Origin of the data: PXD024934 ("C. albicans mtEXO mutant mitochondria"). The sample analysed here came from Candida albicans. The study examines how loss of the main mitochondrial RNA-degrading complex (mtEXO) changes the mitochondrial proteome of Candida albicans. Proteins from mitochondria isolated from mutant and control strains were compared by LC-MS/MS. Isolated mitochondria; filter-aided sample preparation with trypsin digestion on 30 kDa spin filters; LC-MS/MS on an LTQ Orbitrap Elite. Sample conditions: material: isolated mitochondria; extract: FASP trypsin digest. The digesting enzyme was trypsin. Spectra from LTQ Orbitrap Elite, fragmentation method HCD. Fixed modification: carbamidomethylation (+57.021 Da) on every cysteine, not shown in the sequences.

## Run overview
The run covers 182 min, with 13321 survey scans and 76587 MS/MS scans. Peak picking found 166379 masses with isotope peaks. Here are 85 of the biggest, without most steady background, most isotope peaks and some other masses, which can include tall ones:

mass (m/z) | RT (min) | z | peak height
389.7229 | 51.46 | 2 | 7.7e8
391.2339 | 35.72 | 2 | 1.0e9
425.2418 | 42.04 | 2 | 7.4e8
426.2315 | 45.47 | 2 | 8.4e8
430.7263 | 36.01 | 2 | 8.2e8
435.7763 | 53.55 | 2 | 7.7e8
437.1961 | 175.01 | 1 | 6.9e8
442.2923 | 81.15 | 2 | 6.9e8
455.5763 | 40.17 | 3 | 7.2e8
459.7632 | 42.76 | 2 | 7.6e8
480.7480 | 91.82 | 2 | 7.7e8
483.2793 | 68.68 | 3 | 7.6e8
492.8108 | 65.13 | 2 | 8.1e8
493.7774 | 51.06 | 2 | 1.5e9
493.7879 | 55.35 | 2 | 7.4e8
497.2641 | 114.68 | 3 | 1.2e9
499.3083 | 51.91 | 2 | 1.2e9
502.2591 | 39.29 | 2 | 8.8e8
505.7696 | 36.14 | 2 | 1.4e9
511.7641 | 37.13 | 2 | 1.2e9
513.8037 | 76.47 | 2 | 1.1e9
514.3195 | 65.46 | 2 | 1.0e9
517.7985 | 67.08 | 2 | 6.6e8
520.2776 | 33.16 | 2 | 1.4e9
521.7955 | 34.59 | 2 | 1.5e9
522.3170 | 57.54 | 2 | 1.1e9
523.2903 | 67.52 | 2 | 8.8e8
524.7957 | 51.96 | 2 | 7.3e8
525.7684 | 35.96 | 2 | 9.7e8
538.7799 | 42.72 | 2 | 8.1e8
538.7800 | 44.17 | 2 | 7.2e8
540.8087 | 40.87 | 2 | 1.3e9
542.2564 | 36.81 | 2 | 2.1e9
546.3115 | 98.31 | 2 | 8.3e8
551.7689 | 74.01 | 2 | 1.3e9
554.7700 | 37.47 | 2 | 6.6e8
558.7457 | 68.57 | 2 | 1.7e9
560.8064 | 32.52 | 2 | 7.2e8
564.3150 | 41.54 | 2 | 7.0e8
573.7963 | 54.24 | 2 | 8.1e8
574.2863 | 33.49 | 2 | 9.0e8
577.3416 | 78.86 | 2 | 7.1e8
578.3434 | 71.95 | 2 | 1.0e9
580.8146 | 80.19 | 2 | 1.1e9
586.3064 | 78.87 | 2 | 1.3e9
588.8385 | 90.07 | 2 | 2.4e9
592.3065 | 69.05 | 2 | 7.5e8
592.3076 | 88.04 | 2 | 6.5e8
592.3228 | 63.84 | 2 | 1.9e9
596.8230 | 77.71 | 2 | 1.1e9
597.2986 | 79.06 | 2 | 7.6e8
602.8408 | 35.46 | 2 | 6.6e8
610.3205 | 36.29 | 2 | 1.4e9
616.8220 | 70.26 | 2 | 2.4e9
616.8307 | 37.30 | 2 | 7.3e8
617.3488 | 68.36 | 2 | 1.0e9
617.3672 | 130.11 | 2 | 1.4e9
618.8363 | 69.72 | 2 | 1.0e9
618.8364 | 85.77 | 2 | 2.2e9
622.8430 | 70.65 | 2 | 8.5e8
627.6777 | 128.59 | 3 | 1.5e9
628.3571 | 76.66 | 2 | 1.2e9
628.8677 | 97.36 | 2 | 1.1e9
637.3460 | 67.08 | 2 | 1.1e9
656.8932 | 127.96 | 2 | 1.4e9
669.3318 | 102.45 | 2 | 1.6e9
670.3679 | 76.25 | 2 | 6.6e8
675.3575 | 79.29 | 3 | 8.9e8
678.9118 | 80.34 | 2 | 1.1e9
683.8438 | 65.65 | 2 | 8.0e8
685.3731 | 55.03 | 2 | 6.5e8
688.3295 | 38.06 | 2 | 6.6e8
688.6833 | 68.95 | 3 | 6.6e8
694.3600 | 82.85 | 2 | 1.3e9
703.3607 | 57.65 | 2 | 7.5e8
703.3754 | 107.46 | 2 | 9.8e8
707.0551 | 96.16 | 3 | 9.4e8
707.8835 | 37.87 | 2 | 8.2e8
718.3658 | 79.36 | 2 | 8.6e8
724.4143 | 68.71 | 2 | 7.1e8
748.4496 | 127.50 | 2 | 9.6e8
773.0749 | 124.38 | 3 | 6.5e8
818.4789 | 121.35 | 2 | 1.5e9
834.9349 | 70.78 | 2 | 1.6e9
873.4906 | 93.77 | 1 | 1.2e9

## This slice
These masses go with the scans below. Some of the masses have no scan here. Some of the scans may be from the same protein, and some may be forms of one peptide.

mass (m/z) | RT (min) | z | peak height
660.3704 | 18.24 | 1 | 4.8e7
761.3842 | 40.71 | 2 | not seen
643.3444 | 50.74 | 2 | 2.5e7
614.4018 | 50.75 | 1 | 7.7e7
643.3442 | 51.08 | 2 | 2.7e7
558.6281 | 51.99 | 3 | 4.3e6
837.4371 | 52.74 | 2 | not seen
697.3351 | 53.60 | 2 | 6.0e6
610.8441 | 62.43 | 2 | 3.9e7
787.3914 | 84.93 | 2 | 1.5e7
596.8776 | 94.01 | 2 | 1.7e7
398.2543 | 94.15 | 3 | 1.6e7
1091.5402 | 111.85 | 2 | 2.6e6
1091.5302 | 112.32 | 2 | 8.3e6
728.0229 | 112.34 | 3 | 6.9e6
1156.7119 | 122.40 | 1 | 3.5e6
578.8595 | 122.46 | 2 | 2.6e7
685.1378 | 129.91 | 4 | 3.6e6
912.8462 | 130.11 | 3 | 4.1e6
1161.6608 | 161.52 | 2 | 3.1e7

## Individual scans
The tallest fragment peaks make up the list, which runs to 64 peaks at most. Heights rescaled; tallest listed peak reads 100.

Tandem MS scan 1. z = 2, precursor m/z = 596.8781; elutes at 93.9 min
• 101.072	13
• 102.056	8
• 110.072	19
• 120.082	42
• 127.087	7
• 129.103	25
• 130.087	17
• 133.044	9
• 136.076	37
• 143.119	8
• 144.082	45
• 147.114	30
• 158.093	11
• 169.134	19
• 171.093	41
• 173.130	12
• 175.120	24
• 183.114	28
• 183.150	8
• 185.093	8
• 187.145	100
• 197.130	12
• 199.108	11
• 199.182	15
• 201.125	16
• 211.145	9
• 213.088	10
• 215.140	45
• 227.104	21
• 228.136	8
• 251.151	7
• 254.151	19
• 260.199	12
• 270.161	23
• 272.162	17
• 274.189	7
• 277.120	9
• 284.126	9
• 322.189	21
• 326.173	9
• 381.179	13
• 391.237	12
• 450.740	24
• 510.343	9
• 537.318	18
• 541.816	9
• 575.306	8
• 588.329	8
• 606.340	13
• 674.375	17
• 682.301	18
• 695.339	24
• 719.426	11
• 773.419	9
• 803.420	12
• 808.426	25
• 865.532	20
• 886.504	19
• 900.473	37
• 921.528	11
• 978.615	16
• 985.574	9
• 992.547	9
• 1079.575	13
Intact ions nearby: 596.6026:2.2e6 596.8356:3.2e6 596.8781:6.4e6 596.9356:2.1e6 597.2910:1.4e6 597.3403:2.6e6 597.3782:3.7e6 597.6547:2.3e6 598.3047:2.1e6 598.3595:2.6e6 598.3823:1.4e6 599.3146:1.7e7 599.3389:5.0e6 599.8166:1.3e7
Call: TLINLQHLIK - near certain
Fragment assignments: 187.15 (a2), 215.14 (b2), 147.11 (y1), 129.10 (y1-H2O), 865.53 (y7), 110.07 (Imm-H), 130.09 (y1-NH3), 978.62 (y8), 101.07 (Imm-Q), 260.20 (y2), 197.13 (b2-H2O), 510.34 (y4)
Likely co-fragmented peptide: ISALIYEEVR (2+), giving 175.12 (y1), 201.13 (b2), 272.16 (b3), 274.19 (y2), 695.34 (y5), 808.43 (y6), 992.55 (y8), 1079.58 (y9)

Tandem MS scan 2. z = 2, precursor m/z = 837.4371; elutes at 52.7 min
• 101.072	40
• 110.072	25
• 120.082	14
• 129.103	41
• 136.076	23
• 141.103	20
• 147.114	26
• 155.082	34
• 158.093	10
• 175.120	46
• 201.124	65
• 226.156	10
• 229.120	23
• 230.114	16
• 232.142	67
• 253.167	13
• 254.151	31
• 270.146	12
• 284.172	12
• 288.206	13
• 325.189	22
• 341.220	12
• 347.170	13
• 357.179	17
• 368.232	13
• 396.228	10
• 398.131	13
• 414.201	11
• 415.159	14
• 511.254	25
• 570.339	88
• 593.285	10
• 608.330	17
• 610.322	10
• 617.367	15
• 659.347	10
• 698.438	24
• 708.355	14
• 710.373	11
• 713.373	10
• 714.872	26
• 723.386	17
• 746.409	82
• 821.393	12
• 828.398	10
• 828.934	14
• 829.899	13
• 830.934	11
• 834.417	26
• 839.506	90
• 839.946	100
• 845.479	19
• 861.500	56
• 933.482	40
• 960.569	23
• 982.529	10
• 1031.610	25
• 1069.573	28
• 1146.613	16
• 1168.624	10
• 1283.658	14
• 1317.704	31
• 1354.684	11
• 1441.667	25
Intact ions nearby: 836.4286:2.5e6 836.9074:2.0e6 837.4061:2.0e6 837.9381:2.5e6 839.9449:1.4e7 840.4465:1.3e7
Call: DIQGNDAVYKPNAIR - near certain
Fragment assignments: 570.34 (y5), 201.12 (a2), 861.50 (y7), 175.12 (y1), 101.07 (Imm-Q), 1317.70 (y12), 714.87 (y13-NH3++), 1031.61 (y9), 698.44 (y6), 960.57 (y8), 229.12 (b2), 136.08 (Imm-Y), 723.39 (y13++), 357.18 (b3), 415.16 (internal-QGND), 828.93 (prec-NH3++), 288.21 (y2), 414.20 (b4), 396.23 (internal-PNAI), 659.35 (y12++), 158.09 (y1-NH3)

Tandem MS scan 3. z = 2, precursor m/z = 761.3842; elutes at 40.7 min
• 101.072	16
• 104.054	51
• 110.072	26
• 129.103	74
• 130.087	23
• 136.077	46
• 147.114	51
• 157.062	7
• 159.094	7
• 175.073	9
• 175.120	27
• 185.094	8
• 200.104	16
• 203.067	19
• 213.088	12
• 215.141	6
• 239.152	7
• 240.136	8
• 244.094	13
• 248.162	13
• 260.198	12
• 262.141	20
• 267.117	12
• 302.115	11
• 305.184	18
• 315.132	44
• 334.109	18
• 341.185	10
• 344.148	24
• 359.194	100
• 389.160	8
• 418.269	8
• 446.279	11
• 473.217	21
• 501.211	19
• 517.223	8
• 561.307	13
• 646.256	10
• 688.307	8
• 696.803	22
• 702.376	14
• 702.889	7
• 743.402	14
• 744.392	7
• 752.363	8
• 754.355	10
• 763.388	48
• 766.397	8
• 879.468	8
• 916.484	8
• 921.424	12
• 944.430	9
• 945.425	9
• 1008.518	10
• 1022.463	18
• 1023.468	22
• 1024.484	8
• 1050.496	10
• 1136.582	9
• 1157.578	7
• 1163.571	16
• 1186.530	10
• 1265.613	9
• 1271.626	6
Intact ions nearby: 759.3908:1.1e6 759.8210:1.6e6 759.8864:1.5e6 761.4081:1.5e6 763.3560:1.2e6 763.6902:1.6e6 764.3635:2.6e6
Call: KQDAYSSNVGIPDK - very likely
Fragment assignments: 359.19 (y3), 129.10 (y1-H2O), 147.11 (y1), 136.08 (Imm-Y), 315.13 (internal-QDA), 130.09 (y1-NH3), 262.14 (y2), 1163.57 (b11), 101.07 (Imm-Q), 341.19 (y3-H2O), 1050.50 (b10), 1265.61 (y12), 916.48 (y9), 240.14 (b2-NH3), 239.15 (b2-H2O)

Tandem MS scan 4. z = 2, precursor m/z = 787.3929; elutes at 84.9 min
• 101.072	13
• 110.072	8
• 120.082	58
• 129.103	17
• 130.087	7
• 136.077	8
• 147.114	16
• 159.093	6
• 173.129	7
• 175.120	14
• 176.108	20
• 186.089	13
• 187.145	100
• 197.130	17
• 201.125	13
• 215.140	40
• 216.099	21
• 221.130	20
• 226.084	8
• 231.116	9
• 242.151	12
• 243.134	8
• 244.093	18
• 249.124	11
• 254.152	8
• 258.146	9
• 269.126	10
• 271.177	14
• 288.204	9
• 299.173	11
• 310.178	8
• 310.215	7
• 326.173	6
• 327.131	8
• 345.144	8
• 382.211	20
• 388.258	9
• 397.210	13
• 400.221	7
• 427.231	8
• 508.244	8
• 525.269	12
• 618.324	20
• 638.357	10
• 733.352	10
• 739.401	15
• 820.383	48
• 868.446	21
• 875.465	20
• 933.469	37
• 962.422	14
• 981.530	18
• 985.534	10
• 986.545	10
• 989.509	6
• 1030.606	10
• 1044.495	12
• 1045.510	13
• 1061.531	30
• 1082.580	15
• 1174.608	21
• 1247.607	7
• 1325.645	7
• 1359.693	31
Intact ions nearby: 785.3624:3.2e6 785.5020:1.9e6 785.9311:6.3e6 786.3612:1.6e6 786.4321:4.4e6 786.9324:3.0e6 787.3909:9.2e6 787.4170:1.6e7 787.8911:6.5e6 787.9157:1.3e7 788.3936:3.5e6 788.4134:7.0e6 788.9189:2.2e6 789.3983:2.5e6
Call: FTNETLETIQSYK - near certain
Fragment assignments: 120.08 (Imm-F), 868.45 (y7), 221.13 (a2), 981.53 (y8), 129.10 (y1-H2O), 147.11 (y1), 1082.58 (y9), 739.40 (y6), 397.21 (y3), 101.07 (Imm-Q), 525.27 (y4), 249.12 (b2), 638.36 (y5), 231.12 (b2-H2O), 508.24 (y4-NH3), 345.14 (internal-TNE), 310.18 (y2), 136.08 (Imm-Y), 327.13 (internal-TNE-H2O), 130.09 (y1-NH3)
Likely co-fragmented peptide: TIGGALQISDNSELR (2+), giving 175.12 (y1), 215.14 (b2), 288.20 (y2), 400.22 (b5), 618.32 (y5), 733.35 (y6), 820.38 (y7), 933.47 (y8), 1061.53 (y9), 1174.61 (y10), 1359.69 (y13)

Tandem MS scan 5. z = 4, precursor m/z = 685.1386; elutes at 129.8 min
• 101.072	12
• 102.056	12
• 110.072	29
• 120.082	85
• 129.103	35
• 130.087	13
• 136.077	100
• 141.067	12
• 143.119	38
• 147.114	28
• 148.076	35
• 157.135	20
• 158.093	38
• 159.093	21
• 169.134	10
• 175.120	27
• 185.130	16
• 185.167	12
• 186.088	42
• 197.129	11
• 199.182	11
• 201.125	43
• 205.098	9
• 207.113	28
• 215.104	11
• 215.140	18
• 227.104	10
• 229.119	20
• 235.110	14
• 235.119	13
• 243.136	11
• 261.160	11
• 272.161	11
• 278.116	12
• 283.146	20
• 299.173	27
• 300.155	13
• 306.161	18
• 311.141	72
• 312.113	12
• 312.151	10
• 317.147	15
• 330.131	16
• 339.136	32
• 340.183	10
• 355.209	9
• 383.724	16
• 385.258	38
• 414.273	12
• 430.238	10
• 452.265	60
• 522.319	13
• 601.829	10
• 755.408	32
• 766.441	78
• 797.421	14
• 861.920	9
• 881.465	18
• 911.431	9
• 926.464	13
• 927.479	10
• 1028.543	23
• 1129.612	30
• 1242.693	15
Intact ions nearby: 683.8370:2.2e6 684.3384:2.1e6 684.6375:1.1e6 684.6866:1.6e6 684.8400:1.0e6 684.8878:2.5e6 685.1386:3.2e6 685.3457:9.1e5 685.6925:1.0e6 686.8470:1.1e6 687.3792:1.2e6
Call: NAIVDKNPVISSAALISSYNLLPHAK isolated at M+2 - very likely
Fragment assignments: 136.08 (Imm-Y), 452.27 (y4), 201.13 (y2-NH3), 186.09 (b2), 158.09 (a2), 129.10 (y1-H2O), 755.41 (b7), 1129.61 (y10), 110.07 (Imm-H), 147.11 (y1), 299.17 (b3), 1242.69 (y11), 317.15 (internal-SSAA), 130.09 (y1-NH3), 355.21 (y3)

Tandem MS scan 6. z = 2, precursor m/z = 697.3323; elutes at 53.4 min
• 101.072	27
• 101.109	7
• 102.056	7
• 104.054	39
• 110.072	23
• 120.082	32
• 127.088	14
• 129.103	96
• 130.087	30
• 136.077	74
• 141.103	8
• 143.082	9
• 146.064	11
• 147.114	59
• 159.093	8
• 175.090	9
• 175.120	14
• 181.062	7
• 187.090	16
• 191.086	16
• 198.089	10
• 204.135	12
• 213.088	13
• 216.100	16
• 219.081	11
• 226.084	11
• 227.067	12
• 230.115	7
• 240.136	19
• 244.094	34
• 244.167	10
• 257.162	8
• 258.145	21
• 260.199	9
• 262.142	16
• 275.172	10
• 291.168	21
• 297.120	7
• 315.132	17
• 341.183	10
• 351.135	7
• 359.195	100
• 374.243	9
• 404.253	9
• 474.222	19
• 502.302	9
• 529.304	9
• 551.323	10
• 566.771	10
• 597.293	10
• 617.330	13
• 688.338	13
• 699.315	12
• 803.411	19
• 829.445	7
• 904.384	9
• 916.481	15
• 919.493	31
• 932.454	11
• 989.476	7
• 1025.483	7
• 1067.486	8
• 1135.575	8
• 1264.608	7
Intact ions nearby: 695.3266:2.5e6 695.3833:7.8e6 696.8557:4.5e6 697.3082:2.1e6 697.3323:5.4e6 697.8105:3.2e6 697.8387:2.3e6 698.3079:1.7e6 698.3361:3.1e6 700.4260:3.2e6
Compared with scan 3, this peptide measures about 128.10 Da lighter. The peaks in common include scan 3's y1, y2, y3 and y9.
Call: QDAYSSNVGIPDK - very likely
Fragment assignments: 359.20 (y3), 129.10 (y1-H2O), 136.08 (Imm-Y), 147.11 (y1), 244.09 (b2), 130.09 (y1-NH3), 101.07 (a1), 315.13 (b3), 262.14 (y2), 216.10 (a2), 916.48 (y9), 213.09 (internal-PD), 688.34 (prec-H2O++), 227.07 (b2-NH3), 226.08 (b2-H2O), 341.18 (y3-H2O), 529.30 (y5), 904.38 (b9-H2O), 829.45 (y8), 297.12 (b3-H2O), 101.11 (Imm-K)
Likely co-fragmented peptide: KETDPDGVFLSGK (2+), giving 204.14 (y2), 258.15 (b2), 291.17 (y3), 404.25 (y4), 474.22 (b4), 551.32 (y5), 919.49 (y9), 1135.58 (y11), 1264.61 (y12)

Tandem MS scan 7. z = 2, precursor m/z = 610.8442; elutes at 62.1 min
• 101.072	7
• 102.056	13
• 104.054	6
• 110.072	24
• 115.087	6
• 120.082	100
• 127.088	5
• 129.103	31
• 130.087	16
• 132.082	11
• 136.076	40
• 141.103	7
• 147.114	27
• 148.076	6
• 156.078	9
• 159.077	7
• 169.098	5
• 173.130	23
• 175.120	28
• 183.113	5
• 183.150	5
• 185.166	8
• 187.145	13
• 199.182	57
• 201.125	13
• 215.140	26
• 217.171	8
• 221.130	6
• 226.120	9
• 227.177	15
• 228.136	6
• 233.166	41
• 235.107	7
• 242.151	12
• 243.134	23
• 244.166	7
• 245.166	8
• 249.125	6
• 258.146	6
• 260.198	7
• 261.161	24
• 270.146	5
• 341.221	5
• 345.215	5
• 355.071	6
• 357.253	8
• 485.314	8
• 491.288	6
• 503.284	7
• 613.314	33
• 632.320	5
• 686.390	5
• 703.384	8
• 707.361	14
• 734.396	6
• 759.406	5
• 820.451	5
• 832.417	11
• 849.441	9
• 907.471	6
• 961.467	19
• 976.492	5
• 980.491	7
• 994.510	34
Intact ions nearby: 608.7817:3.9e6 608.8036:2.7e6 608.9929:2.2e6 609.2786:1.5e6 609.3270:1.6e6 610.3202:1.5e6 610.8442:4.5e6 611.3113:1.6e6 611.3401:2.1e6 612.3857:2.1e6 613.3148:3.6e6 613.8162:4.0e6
Call: LISSLSEGSSLK - near certain
Fragment assignments: 199.18 (a2), 994.51 (y10), 129.10 (y1-H2O), 147.11 (y1), 130.09 (y1-NH3), 227.18 (b2), 707.36 (y7), 102.06 (Imm-E), 260.20 (y2), 907.47 (y9), 491.29 (y5), 976.49 (y10-H2O), 820.45 (y8)

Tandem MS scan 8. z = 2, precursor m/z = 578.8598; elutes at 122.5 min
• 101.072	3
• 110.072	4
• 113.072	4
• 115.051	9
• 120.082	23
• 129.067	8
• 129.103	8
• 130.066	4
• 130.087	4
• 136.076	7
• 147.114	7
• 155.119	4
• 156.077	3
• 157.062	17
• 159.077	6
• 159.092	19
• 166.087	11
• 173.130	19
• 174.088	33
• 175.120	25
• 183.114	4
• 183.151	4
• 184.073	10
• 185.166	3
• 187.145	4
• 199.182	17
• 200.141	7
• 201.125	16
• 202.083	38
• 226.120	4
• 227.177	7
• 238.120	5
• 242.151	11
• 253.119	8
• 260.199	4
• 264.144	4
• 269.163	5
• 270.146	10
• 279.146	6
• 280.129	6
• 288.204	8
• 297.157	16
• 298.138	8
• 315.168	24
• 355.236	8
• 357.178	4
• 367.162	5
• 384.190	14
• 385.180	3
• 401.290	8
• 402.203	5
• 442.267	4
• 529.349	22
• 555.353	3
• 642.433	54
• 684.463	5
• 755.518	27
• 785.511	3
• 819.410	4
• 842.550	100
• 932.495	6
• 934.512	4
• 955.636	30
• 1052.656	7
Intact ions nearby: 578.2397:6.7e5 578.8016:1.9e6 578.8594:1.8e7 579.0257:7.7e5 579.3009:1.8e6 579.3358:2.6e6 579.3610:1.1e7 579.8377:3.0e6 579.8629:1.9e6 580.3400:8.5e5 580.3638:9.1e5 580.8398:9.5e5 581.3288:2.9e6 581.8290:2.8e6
Call: NSLSIIQLIR - near certain
Fragment assignments: 842.55 (y7), 642.43 (y5), 202.08 (b2), 174.09 (a2), 955.64 (y8), 755.52 (y6), 175.12 (y1), 315.17 (b3), 529.35 (y4), 173.13 (internal-SL-CO), 199.18 (internal-II-CO), 201.13 (internal-SL), 297.16 (b3-H2O), 384.19 (b4-H2O), 242.15 (internal-IQ), 184.07 (b2-H2O), 401.29 (y3), 355.24 (internal-IIQ), 288.20 (y2), 298.14 (b3-NH3), 227.18 (internal-II), 402.20 (b4), 183.11 (internal-SL-H2O), 442.27 (internal-SIIQ), 101.07 (Imm-Q)

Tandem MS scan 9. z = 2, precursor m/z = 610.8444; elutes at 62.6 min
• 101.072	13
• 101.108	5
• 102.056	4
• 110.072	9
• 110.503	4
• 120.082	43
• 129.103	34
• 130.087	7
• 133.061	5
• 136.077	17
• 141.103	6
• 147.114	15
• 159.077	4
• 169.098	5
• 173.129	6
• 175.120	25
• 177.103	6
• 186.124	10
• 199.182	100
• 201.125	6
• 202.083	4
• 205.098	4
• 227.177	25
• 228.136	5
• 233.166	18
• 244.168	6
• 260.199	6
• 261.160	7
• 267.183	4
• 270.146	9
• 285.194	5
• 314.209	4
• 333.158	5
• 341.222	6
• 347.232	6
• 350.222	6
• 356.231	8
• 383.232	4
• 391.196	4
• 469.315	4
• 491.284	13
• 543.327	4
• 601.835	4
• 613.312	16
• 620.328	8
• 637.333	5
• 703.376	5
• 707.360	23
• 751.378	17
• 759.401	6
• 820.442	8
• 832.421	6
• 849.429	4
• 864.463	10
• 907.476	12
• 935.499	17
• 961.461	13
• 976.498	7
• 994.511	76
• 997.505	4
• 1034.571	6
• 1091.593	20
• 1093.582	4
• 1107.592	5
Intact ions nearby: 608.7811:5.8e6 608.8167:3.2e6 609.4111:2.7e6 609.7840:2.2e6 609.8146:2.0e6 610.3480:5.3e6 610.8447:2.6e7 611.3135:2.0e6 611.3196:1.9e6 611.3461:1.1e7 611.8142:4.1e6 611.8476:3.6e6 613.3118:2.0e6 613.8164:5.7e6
Same precursor as scan 7. The peaks in common include that scan's b2, y1, y2, y5, y7, y8, y9 and y10.
Call: LISSLSEGSSLK - near certain
Fragment assignments: 199.18 (a2), 994.51 (y10), 129.10 (y1-H2O), 227.18 (b2), 707.36 (y7), 147.11 (y1), 491.28 (y5), 907.48 (y9), 620.33 (y6), 820.44 (y8), 130.09 (y1-NH3), 976.50 (y10-H2O), 173.13 (internal-IS-CO), 347.23 (y3), 201.13 (internal-IS), 260.20 (y2), 1107.59 (y11), 101.11 (Imm-K), 601.84 (prec-H2O++), 383.23 (b4-H2O), 314.21 (b3), 102.06 (Imm-E)
Likely co-fragmented peptide: KGVAINFVTDR (2+), giving 175.12 (y1), 186.12 (b2), 285.19 (b3), 356.23 (b4), 391.20 (y3), 469.32 (b5), 637.33 (y5), 751.38 (y6), 864.46 (y7), 935.50 (y8), 1034.57 (y9), 1091.59 (y10)

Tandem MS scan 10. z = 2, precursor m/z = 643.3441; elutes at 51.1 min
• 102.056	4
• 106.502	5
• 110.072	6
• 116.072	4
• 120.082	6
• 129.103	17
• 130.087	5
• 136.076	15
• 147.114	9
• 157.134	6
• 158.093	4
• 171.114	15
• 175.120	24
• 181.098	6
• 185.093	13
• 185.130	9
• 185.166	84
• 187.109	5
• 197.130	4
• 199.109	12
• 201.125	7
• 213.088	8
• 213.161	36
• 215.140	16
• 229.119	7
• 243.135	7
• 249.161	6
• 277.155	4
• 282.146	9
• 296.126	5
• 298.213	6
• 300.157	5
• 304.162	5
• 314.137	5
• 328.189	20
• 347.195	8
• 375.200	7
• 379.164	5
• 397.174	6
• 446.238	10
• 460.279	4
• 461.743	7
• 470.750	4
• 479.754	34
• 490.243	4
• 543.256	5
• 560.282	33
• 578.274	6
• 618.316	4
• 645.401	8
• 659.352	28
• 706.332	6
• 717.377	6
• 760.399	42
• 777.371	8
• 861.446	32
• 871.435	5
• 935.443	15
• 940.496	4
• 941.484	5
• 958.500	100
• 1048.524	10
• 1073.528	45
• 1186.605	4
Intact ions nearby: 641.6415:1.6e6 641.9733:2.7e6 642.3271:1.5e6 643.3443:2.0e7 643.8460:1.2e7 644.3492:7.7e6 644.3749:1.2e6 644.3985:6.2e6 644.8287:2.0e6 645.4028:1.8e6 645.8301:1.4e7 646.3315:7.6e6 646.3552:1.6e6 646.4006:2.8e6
Call: VLDPTTVNAAER - near certain
Fragment assignments: 958.50 (y9), 185.17 (a2), 1073.53 (y10), 760.40 (y7), 213.16 (b2), 479.75 (y9++), 560.28 (y5), 861.45 (y8), 659.35 (y6), 175.12 (y1), 328.19 (b3), 171.11 (internal-PT-CO), 185.09 (internal-DP-CO), 199.11 (internal-PT), 446.24 (y4), 282.15 (internal-PTT-H2O), 213.09 (internal-DP), 229.12 (internal-LD), 201.13 (internal-TV), 375.20 (y3), 181.10 (internal-PT-H2O), 296.13 (internal-DPT-H2O), 543.26 (y5-NH3), 304.16 (y2), 314.14 (internal-DPT), 300.16 (internal-PTT), 102.06 (Imm-E), 158.09 (y1-NH3), 940.50 (y9-H2O), 470.75 (y9-H2O++), 1186.61 (y11)

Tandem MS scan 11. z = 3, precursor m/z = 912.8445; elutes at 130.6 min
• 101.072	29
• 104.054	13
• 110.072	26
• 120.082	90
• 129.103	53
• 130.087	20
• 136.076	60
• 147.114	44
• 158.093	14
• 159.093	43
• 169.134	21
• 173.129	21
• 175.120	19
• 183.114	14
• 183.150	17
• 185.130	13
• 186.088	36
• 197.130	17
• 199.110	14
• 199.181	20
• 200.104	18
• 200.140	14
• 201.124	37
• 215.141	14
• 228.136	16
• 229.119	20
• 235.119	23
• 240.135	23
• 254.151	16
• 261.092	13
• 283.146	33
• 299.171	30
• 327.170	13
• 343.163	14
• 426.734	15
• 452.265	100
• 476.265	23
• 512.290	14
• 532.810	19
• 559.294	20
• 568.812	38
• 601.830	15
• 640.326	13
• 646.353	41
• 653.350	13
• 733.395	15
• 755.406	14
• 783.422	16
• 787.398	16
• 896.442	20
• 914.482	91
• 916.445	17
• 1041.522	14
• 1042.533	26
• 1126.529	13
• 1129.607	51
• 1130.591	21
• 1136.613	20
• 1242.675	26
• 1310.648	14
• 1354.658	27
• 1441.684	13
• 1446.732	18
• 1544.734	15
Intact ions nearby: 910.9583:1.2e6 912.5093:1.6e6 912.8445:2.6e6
Call: NAIVDKNPVISSAALISSYNLLPHAK isolated at M+1 - very likely
Fragment assignments: 452.27 (y4), 136.08 (Imm-Y), 129.10 (y1-H2O), 1129.61 (y10), 147.11 (y1), 646.35 (b13-H2O++), 201.12 (y2-NH3), 186.09 (b2), 299.17 (b3), 110.07 (Imm-H), 1242.68 (y11), 476.27 (b9++), 130.09 (y1-NH3), 532.81 (b10++), 426.73 (b8++), 755.41 (b7), 200.14 (y2-H2O), 158.09 (a2)

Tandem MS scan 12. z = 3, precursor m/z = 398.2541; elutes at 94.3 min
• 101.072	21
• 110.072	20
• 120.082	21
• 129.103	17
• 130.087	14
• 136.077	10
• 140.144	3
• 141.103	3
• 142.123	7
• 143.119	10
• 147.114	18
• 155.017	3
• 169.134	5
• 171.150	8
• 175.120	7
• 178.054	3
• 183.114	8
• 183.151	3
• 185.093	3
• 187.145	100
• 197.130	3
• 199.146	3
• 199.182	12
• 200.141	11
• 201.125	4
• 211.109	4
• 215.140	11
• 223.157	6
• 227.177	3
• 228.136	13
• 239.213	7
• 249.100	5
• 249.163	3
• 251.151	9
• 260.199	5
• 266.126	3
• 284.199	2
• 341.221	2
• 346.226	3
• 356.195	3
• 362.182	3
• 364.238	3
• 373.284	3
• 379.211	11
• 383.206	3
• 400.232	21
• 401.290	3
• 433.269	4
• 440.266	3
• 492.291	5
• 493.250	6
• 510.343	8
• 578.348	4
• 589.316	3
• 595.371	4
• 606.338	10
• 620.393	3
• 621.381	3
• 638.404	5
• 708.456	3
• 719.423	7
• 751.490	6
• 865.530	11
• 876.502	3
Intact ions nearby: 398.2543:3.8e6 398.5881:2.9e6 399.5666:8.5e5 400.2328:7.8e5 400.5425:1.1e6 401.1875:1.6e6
Same neutral mass as scan 1, in a different charge state and at about the same time. Recurring here: scan 1's b2, y1, y2, y4 and y7.
Call: TLINLQHLIK - near certain
Fragment assignments: 187.15 (y3++), 101.07 (Imm-Q), 110.07 (Imm-H), 147.11 (y1), 129.10 (y1-H2O), 130.09 (y1-NH3), 865.53 (y7), 379.21 (internal-LQH), 215.14 (b2), 510.34 (y4), 751.49 (y6), 260.20 (y2), 638.40 (y5), 433.27 (y7++), 621.38 (y5-NH3), 364.24 (internal-HLI), 373.28 (y3), 197.13 (b2-H2O), 356.20 (internal-NLQ), 341.22 (internal-LIN)

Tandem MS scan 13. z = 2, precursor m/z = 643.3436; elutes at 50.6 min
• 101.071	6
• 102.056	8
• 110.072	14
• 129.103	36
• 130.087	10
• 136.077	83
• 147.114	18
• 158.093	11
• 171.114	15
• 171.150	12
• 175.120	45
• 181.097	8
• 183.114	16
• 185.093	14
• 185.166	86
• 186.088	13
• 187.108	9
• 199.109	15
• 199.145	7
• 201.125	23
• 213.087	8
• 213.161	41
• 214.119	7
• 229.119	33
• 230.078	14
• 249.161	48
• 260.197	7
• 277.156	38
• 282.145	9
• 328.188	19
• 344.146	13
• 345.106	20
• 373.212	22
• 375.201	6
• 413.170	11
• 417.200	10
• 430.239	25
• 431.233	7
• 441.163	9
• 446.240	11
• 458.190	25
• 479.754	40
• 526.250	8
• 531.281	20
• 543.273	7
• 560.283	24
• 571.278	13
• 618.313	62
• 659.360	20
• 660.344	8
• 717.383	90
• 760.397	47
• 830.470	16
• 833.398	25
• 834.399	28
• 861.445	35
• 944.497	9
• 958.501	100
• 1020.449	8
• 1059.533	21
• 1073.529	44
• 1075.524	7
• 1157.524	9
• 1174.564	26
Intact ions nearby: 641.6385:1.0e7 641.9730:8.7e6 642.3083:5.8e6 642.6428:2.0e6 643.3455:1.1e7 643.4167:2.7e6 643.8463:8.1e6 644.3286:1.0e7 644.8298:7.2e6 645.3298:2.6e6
The same precursor as scan 10. Shared peaks include scan 10's y3, y4, y5, y7, y8, y9, y9++ and y10.
Call: VLDPTTVNAAER - near certain
Fragment assignments: 958.50 (y9), 185.17 (a2), 760.40 (y7), 175.12 (y1), 1073.53 (y10), 213.16 (b2), 479.75 (y9++), 861.45 (y8), 560.28 (y5), 328.19 (b3), 446.24 (y4), 158.09 (y1-NH3), 102.06 (Imm-E), 375.20 (y3)

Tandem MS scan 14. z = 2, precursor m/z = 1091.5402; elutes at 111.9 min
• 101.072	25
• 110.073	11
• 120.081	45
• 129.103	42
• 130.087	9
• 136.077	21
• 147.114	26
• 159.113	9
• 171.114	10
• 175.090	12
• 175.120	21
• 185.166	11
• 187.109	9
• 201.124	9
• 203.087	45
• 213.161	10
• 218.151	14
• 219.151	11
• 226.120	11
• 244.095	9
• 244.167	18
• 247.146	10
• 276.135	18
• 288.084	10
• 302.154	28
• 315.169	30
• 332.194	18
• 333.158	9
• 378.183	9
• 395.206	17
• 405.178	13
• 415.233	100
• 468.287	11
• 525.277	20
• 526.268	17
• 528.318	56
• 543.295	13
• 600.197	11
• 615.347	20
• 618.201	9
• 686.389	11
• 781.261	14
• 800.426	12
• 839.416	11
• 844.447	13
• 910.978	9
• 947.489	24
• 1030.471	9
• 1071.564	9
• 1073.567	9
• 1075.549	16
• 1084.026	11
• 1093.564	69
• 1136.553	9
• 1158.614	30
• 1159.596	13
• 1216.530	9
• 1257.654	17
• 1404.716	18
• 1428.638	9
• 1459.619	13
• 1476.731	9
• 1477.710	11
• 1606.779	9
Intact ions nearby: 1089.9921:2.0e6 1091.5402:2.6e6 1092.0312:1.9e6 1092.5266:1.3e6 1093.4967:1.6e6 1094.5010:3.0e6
Call: MAVFQECLQQFNASPVNAK - very likely
Fragment assignments: 528.32 (y5), 120.08 (Imm-F), 203.09 (b2), 129.10 (y1-H2O), 315.17 (y3-NH3), 302.15 (b3), 147.11 (y1), 101.07 (Imm-Q), 947.49 (y9), 615.35 (y6), 332.19 (y3), 1075.55 (y10), 218.15 (y2), 405.18 (internal-FQE), 800.43 (y8), 175.09 (a2), 686.39 (y7), 1476.73 (y13), 333.16 (internal-FNA), 201.12 (y2-NH3), 130.09 (y1-NH3)

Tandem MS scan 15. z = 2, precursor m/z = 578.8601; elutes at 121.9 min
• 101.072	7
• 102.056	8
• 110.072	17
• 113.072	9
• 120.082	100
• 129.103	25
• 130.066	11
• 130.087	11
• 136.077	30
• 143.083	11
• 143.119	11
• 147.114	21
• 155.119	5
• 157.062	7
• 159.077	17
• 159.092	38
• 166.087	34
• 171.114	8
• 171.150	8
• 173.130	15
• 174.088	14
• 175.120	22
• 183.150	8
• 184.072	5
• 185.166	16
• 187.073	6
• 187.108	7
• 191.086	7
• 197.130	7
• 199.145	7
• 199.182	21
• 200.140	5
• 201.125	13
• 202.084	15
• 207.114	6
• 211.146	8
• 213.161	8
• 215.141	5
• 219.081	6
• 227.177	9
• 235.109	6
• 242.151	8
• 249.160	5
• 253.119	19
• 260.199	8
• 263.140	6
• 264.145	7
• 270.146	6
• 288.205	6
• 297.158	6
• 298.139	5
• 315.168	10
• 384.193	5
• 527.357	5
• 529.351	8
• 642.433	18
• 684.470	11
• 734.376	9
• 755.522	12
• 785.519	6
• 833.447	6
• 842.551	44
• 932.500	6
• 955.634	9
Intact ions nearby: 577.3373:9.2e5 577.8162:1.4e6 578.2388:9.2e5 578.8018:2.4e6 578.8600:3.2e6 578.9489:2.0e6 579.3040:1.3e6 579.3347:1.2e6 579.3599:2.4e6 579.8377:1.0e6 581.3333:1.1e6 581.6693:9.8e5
Same precursor as scan 8. Recurring here: scan 8's b3, y1, y2, y4, y5, y6, y7 and y8.
Call: NSLSIIQLIR - near certain
Fragment assignments: 842.55 (y7), 175.12 (y1), 642.43 (y5), 202.08 (b2), 174.09 (a2), 755.52 (y6), 315.17 (b3), 955.63 (y8), 529.35 (y4), 101.07 (Imm-Q), 297.16 (b3-H2O), 288.21 (y2), 384.19 (b4-H2O), 184.07 (b2-H2O), 298.14 (b3-NH3)

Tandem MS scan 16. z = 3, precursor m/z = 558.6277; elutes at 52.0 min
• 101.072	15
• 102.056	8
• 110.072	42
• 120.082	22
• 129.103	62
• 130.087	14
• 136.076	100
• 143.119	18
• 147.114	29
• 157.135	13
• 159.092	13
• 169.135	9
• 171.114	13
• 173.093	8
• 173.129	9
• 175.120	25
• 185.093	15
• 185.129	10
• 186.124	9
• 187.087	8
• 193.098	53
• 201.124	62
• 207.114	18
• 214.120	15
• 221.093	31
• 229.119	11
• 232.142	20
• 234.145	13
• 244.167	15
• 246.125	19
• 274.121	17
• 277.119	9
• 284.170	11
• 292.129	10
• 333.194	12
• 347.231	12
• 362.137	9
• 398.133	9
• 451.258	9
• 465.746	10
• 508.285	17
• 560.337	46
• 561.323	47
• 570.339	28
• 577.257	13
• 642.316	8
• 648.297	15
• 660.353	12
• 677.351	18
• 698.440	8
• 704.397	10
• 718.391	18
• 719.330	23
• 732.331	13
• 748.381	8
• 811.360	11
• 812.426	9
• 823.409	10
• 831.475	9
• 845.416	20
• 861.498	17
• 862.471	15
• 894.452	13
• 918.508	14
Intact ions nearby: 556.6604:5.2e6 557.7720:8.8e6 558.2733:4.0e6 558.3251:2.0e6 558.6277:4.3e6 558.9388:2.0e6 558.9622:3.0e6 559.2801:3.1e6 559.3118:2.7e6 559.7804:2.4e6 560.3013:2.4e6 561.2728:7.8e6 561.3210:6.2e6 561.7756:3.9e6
The same neutral mass as scan 2, at another charge. Recurring here: scan 2's b2, y1, y5, y6 and y7.
Call: DIQGNDAVYKPNAIR - very likely
Fragment assignments: 136.08 (Imm-Y), 201.12 (a2), 570.34 (y5), 175.12 (y1), 861.50 (y7), 101.07 (Imm-Q), 229.12 (b2), 698.44 (y6)

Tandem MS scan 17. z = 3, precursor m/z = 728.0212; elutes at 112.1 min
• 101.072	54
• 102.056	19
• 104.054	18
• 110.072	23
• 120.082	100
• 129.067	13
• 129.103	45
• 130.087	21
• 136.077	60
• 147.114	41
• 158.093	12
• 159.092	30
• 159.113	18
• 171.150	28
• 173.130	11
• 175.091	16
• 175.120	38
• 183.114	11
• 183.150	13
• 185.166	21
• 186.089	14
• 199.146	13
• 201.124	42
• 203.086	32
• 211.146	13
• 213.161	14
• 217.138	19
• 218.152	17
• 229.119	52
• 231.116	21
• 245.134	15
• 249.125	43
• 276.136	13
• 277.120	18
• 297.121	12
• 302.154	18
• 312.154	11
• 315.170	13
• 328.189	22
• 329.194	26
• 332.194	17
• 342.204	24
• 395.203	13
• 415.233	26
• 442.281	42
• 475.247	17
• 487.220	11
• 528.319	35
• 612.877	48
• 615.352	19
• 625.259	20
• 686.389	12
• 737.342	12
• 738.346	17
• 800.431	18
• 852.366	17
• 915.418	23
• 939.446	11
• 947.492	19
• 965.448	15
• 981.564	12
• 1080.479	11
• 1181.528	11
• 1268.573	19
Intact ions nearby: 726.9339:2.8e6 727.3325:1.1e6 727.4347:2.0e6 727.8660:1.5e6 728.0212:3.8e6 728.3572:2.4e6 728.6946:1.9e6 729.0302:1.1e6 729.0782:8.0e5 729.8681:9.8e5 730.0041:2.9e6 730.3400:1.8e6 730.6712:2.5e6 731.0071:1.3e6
The same neutral mass as scan 14, at another charge and at about the same time. Shared peaks include that scan's y1, y2, y3, y5, y6, y7, y8 and y9.
Call: MAVFQECLQQFNASPVNAK - near certain
Fragment assignments: 120.08 (Imm-F), 101.07 (Imm-Q), 129.10 (y1-H2O), 201.12 (y2-NH3), 147.11 (y1), 528.32 (y5), 203.09 (b2), 130.09 (y1-NH3), 615.35 (y6), 102.06 (Imm-E), 947.49 (y9), 104.05 (Imm-M), 800.43 (y8), 302.15 (b3), 332.19 (y3), 218.15 (y2), 175.09 (a2), 315.17 (y3-NH3), 686.39 (y7)

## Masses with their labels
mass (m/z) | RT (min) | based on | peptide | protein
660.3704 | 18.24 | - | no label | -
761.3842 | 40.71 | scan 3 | KQDAYSSNVGIPDK | SEC21
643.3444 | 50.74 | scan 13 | VLDPTTVNAAER | SEC21
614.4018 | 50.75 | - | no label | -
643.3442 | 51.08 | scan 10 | VLDPTTVNAAER | SEC21
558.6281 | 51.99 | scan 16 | DIQGNDAVYKPNAIR | SEC21
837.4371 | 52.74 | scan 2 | DIQGNDAVYKPNAIR | SEC21
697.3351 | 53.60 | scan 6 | QDAYSSNVGIPDK | SEC21
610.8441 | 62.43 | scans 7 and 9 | LISSLSEGSSLK | SEC21
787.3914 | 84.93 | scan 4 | FTNETLETIQSYK | SEC21
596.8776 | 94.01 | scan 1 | TLINLQHLIK | SEC21
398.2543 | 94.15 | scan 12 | TLINLQHLIK | SEC21
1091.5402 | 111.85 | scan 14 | MAVFQECLQQFNASPVNAK | SEC21
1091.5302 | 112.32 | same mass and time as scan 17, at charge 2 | MAVFQECLQQFNASPVNAK | SEC21
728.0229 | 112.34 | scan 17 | MAVFQECLQQFNASPVNAK | SEC21
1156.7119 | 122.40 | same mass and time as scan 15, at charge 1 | NSLSIIQLIR | SEC21
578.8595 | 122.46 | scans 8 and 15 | NSLSIIQLIR | SEC21
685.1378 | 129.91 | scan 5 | NAIVDKNPVISSAALISSYNLLPHAK isolated at M+2 | SEC21
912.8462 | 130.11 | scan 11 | NAIVDKNPVISSAALISSYNLLPHAK isolated at M+1 | SEC21
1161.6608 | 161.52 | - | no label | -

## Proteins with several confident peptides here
- Scans 1, 2, 3, 4, 5, 6, 7, 8, 9, 10, 11, 12, 13, 14, 15, 16 and 17: 10 peptides of Coatomer subunit gamma (SEC21, A0A1D8PDE3). These scans cover residues 8-40, 110-124, 129-140, 144-169, 175-187, 236-257 and 295-304 of its 936 residues.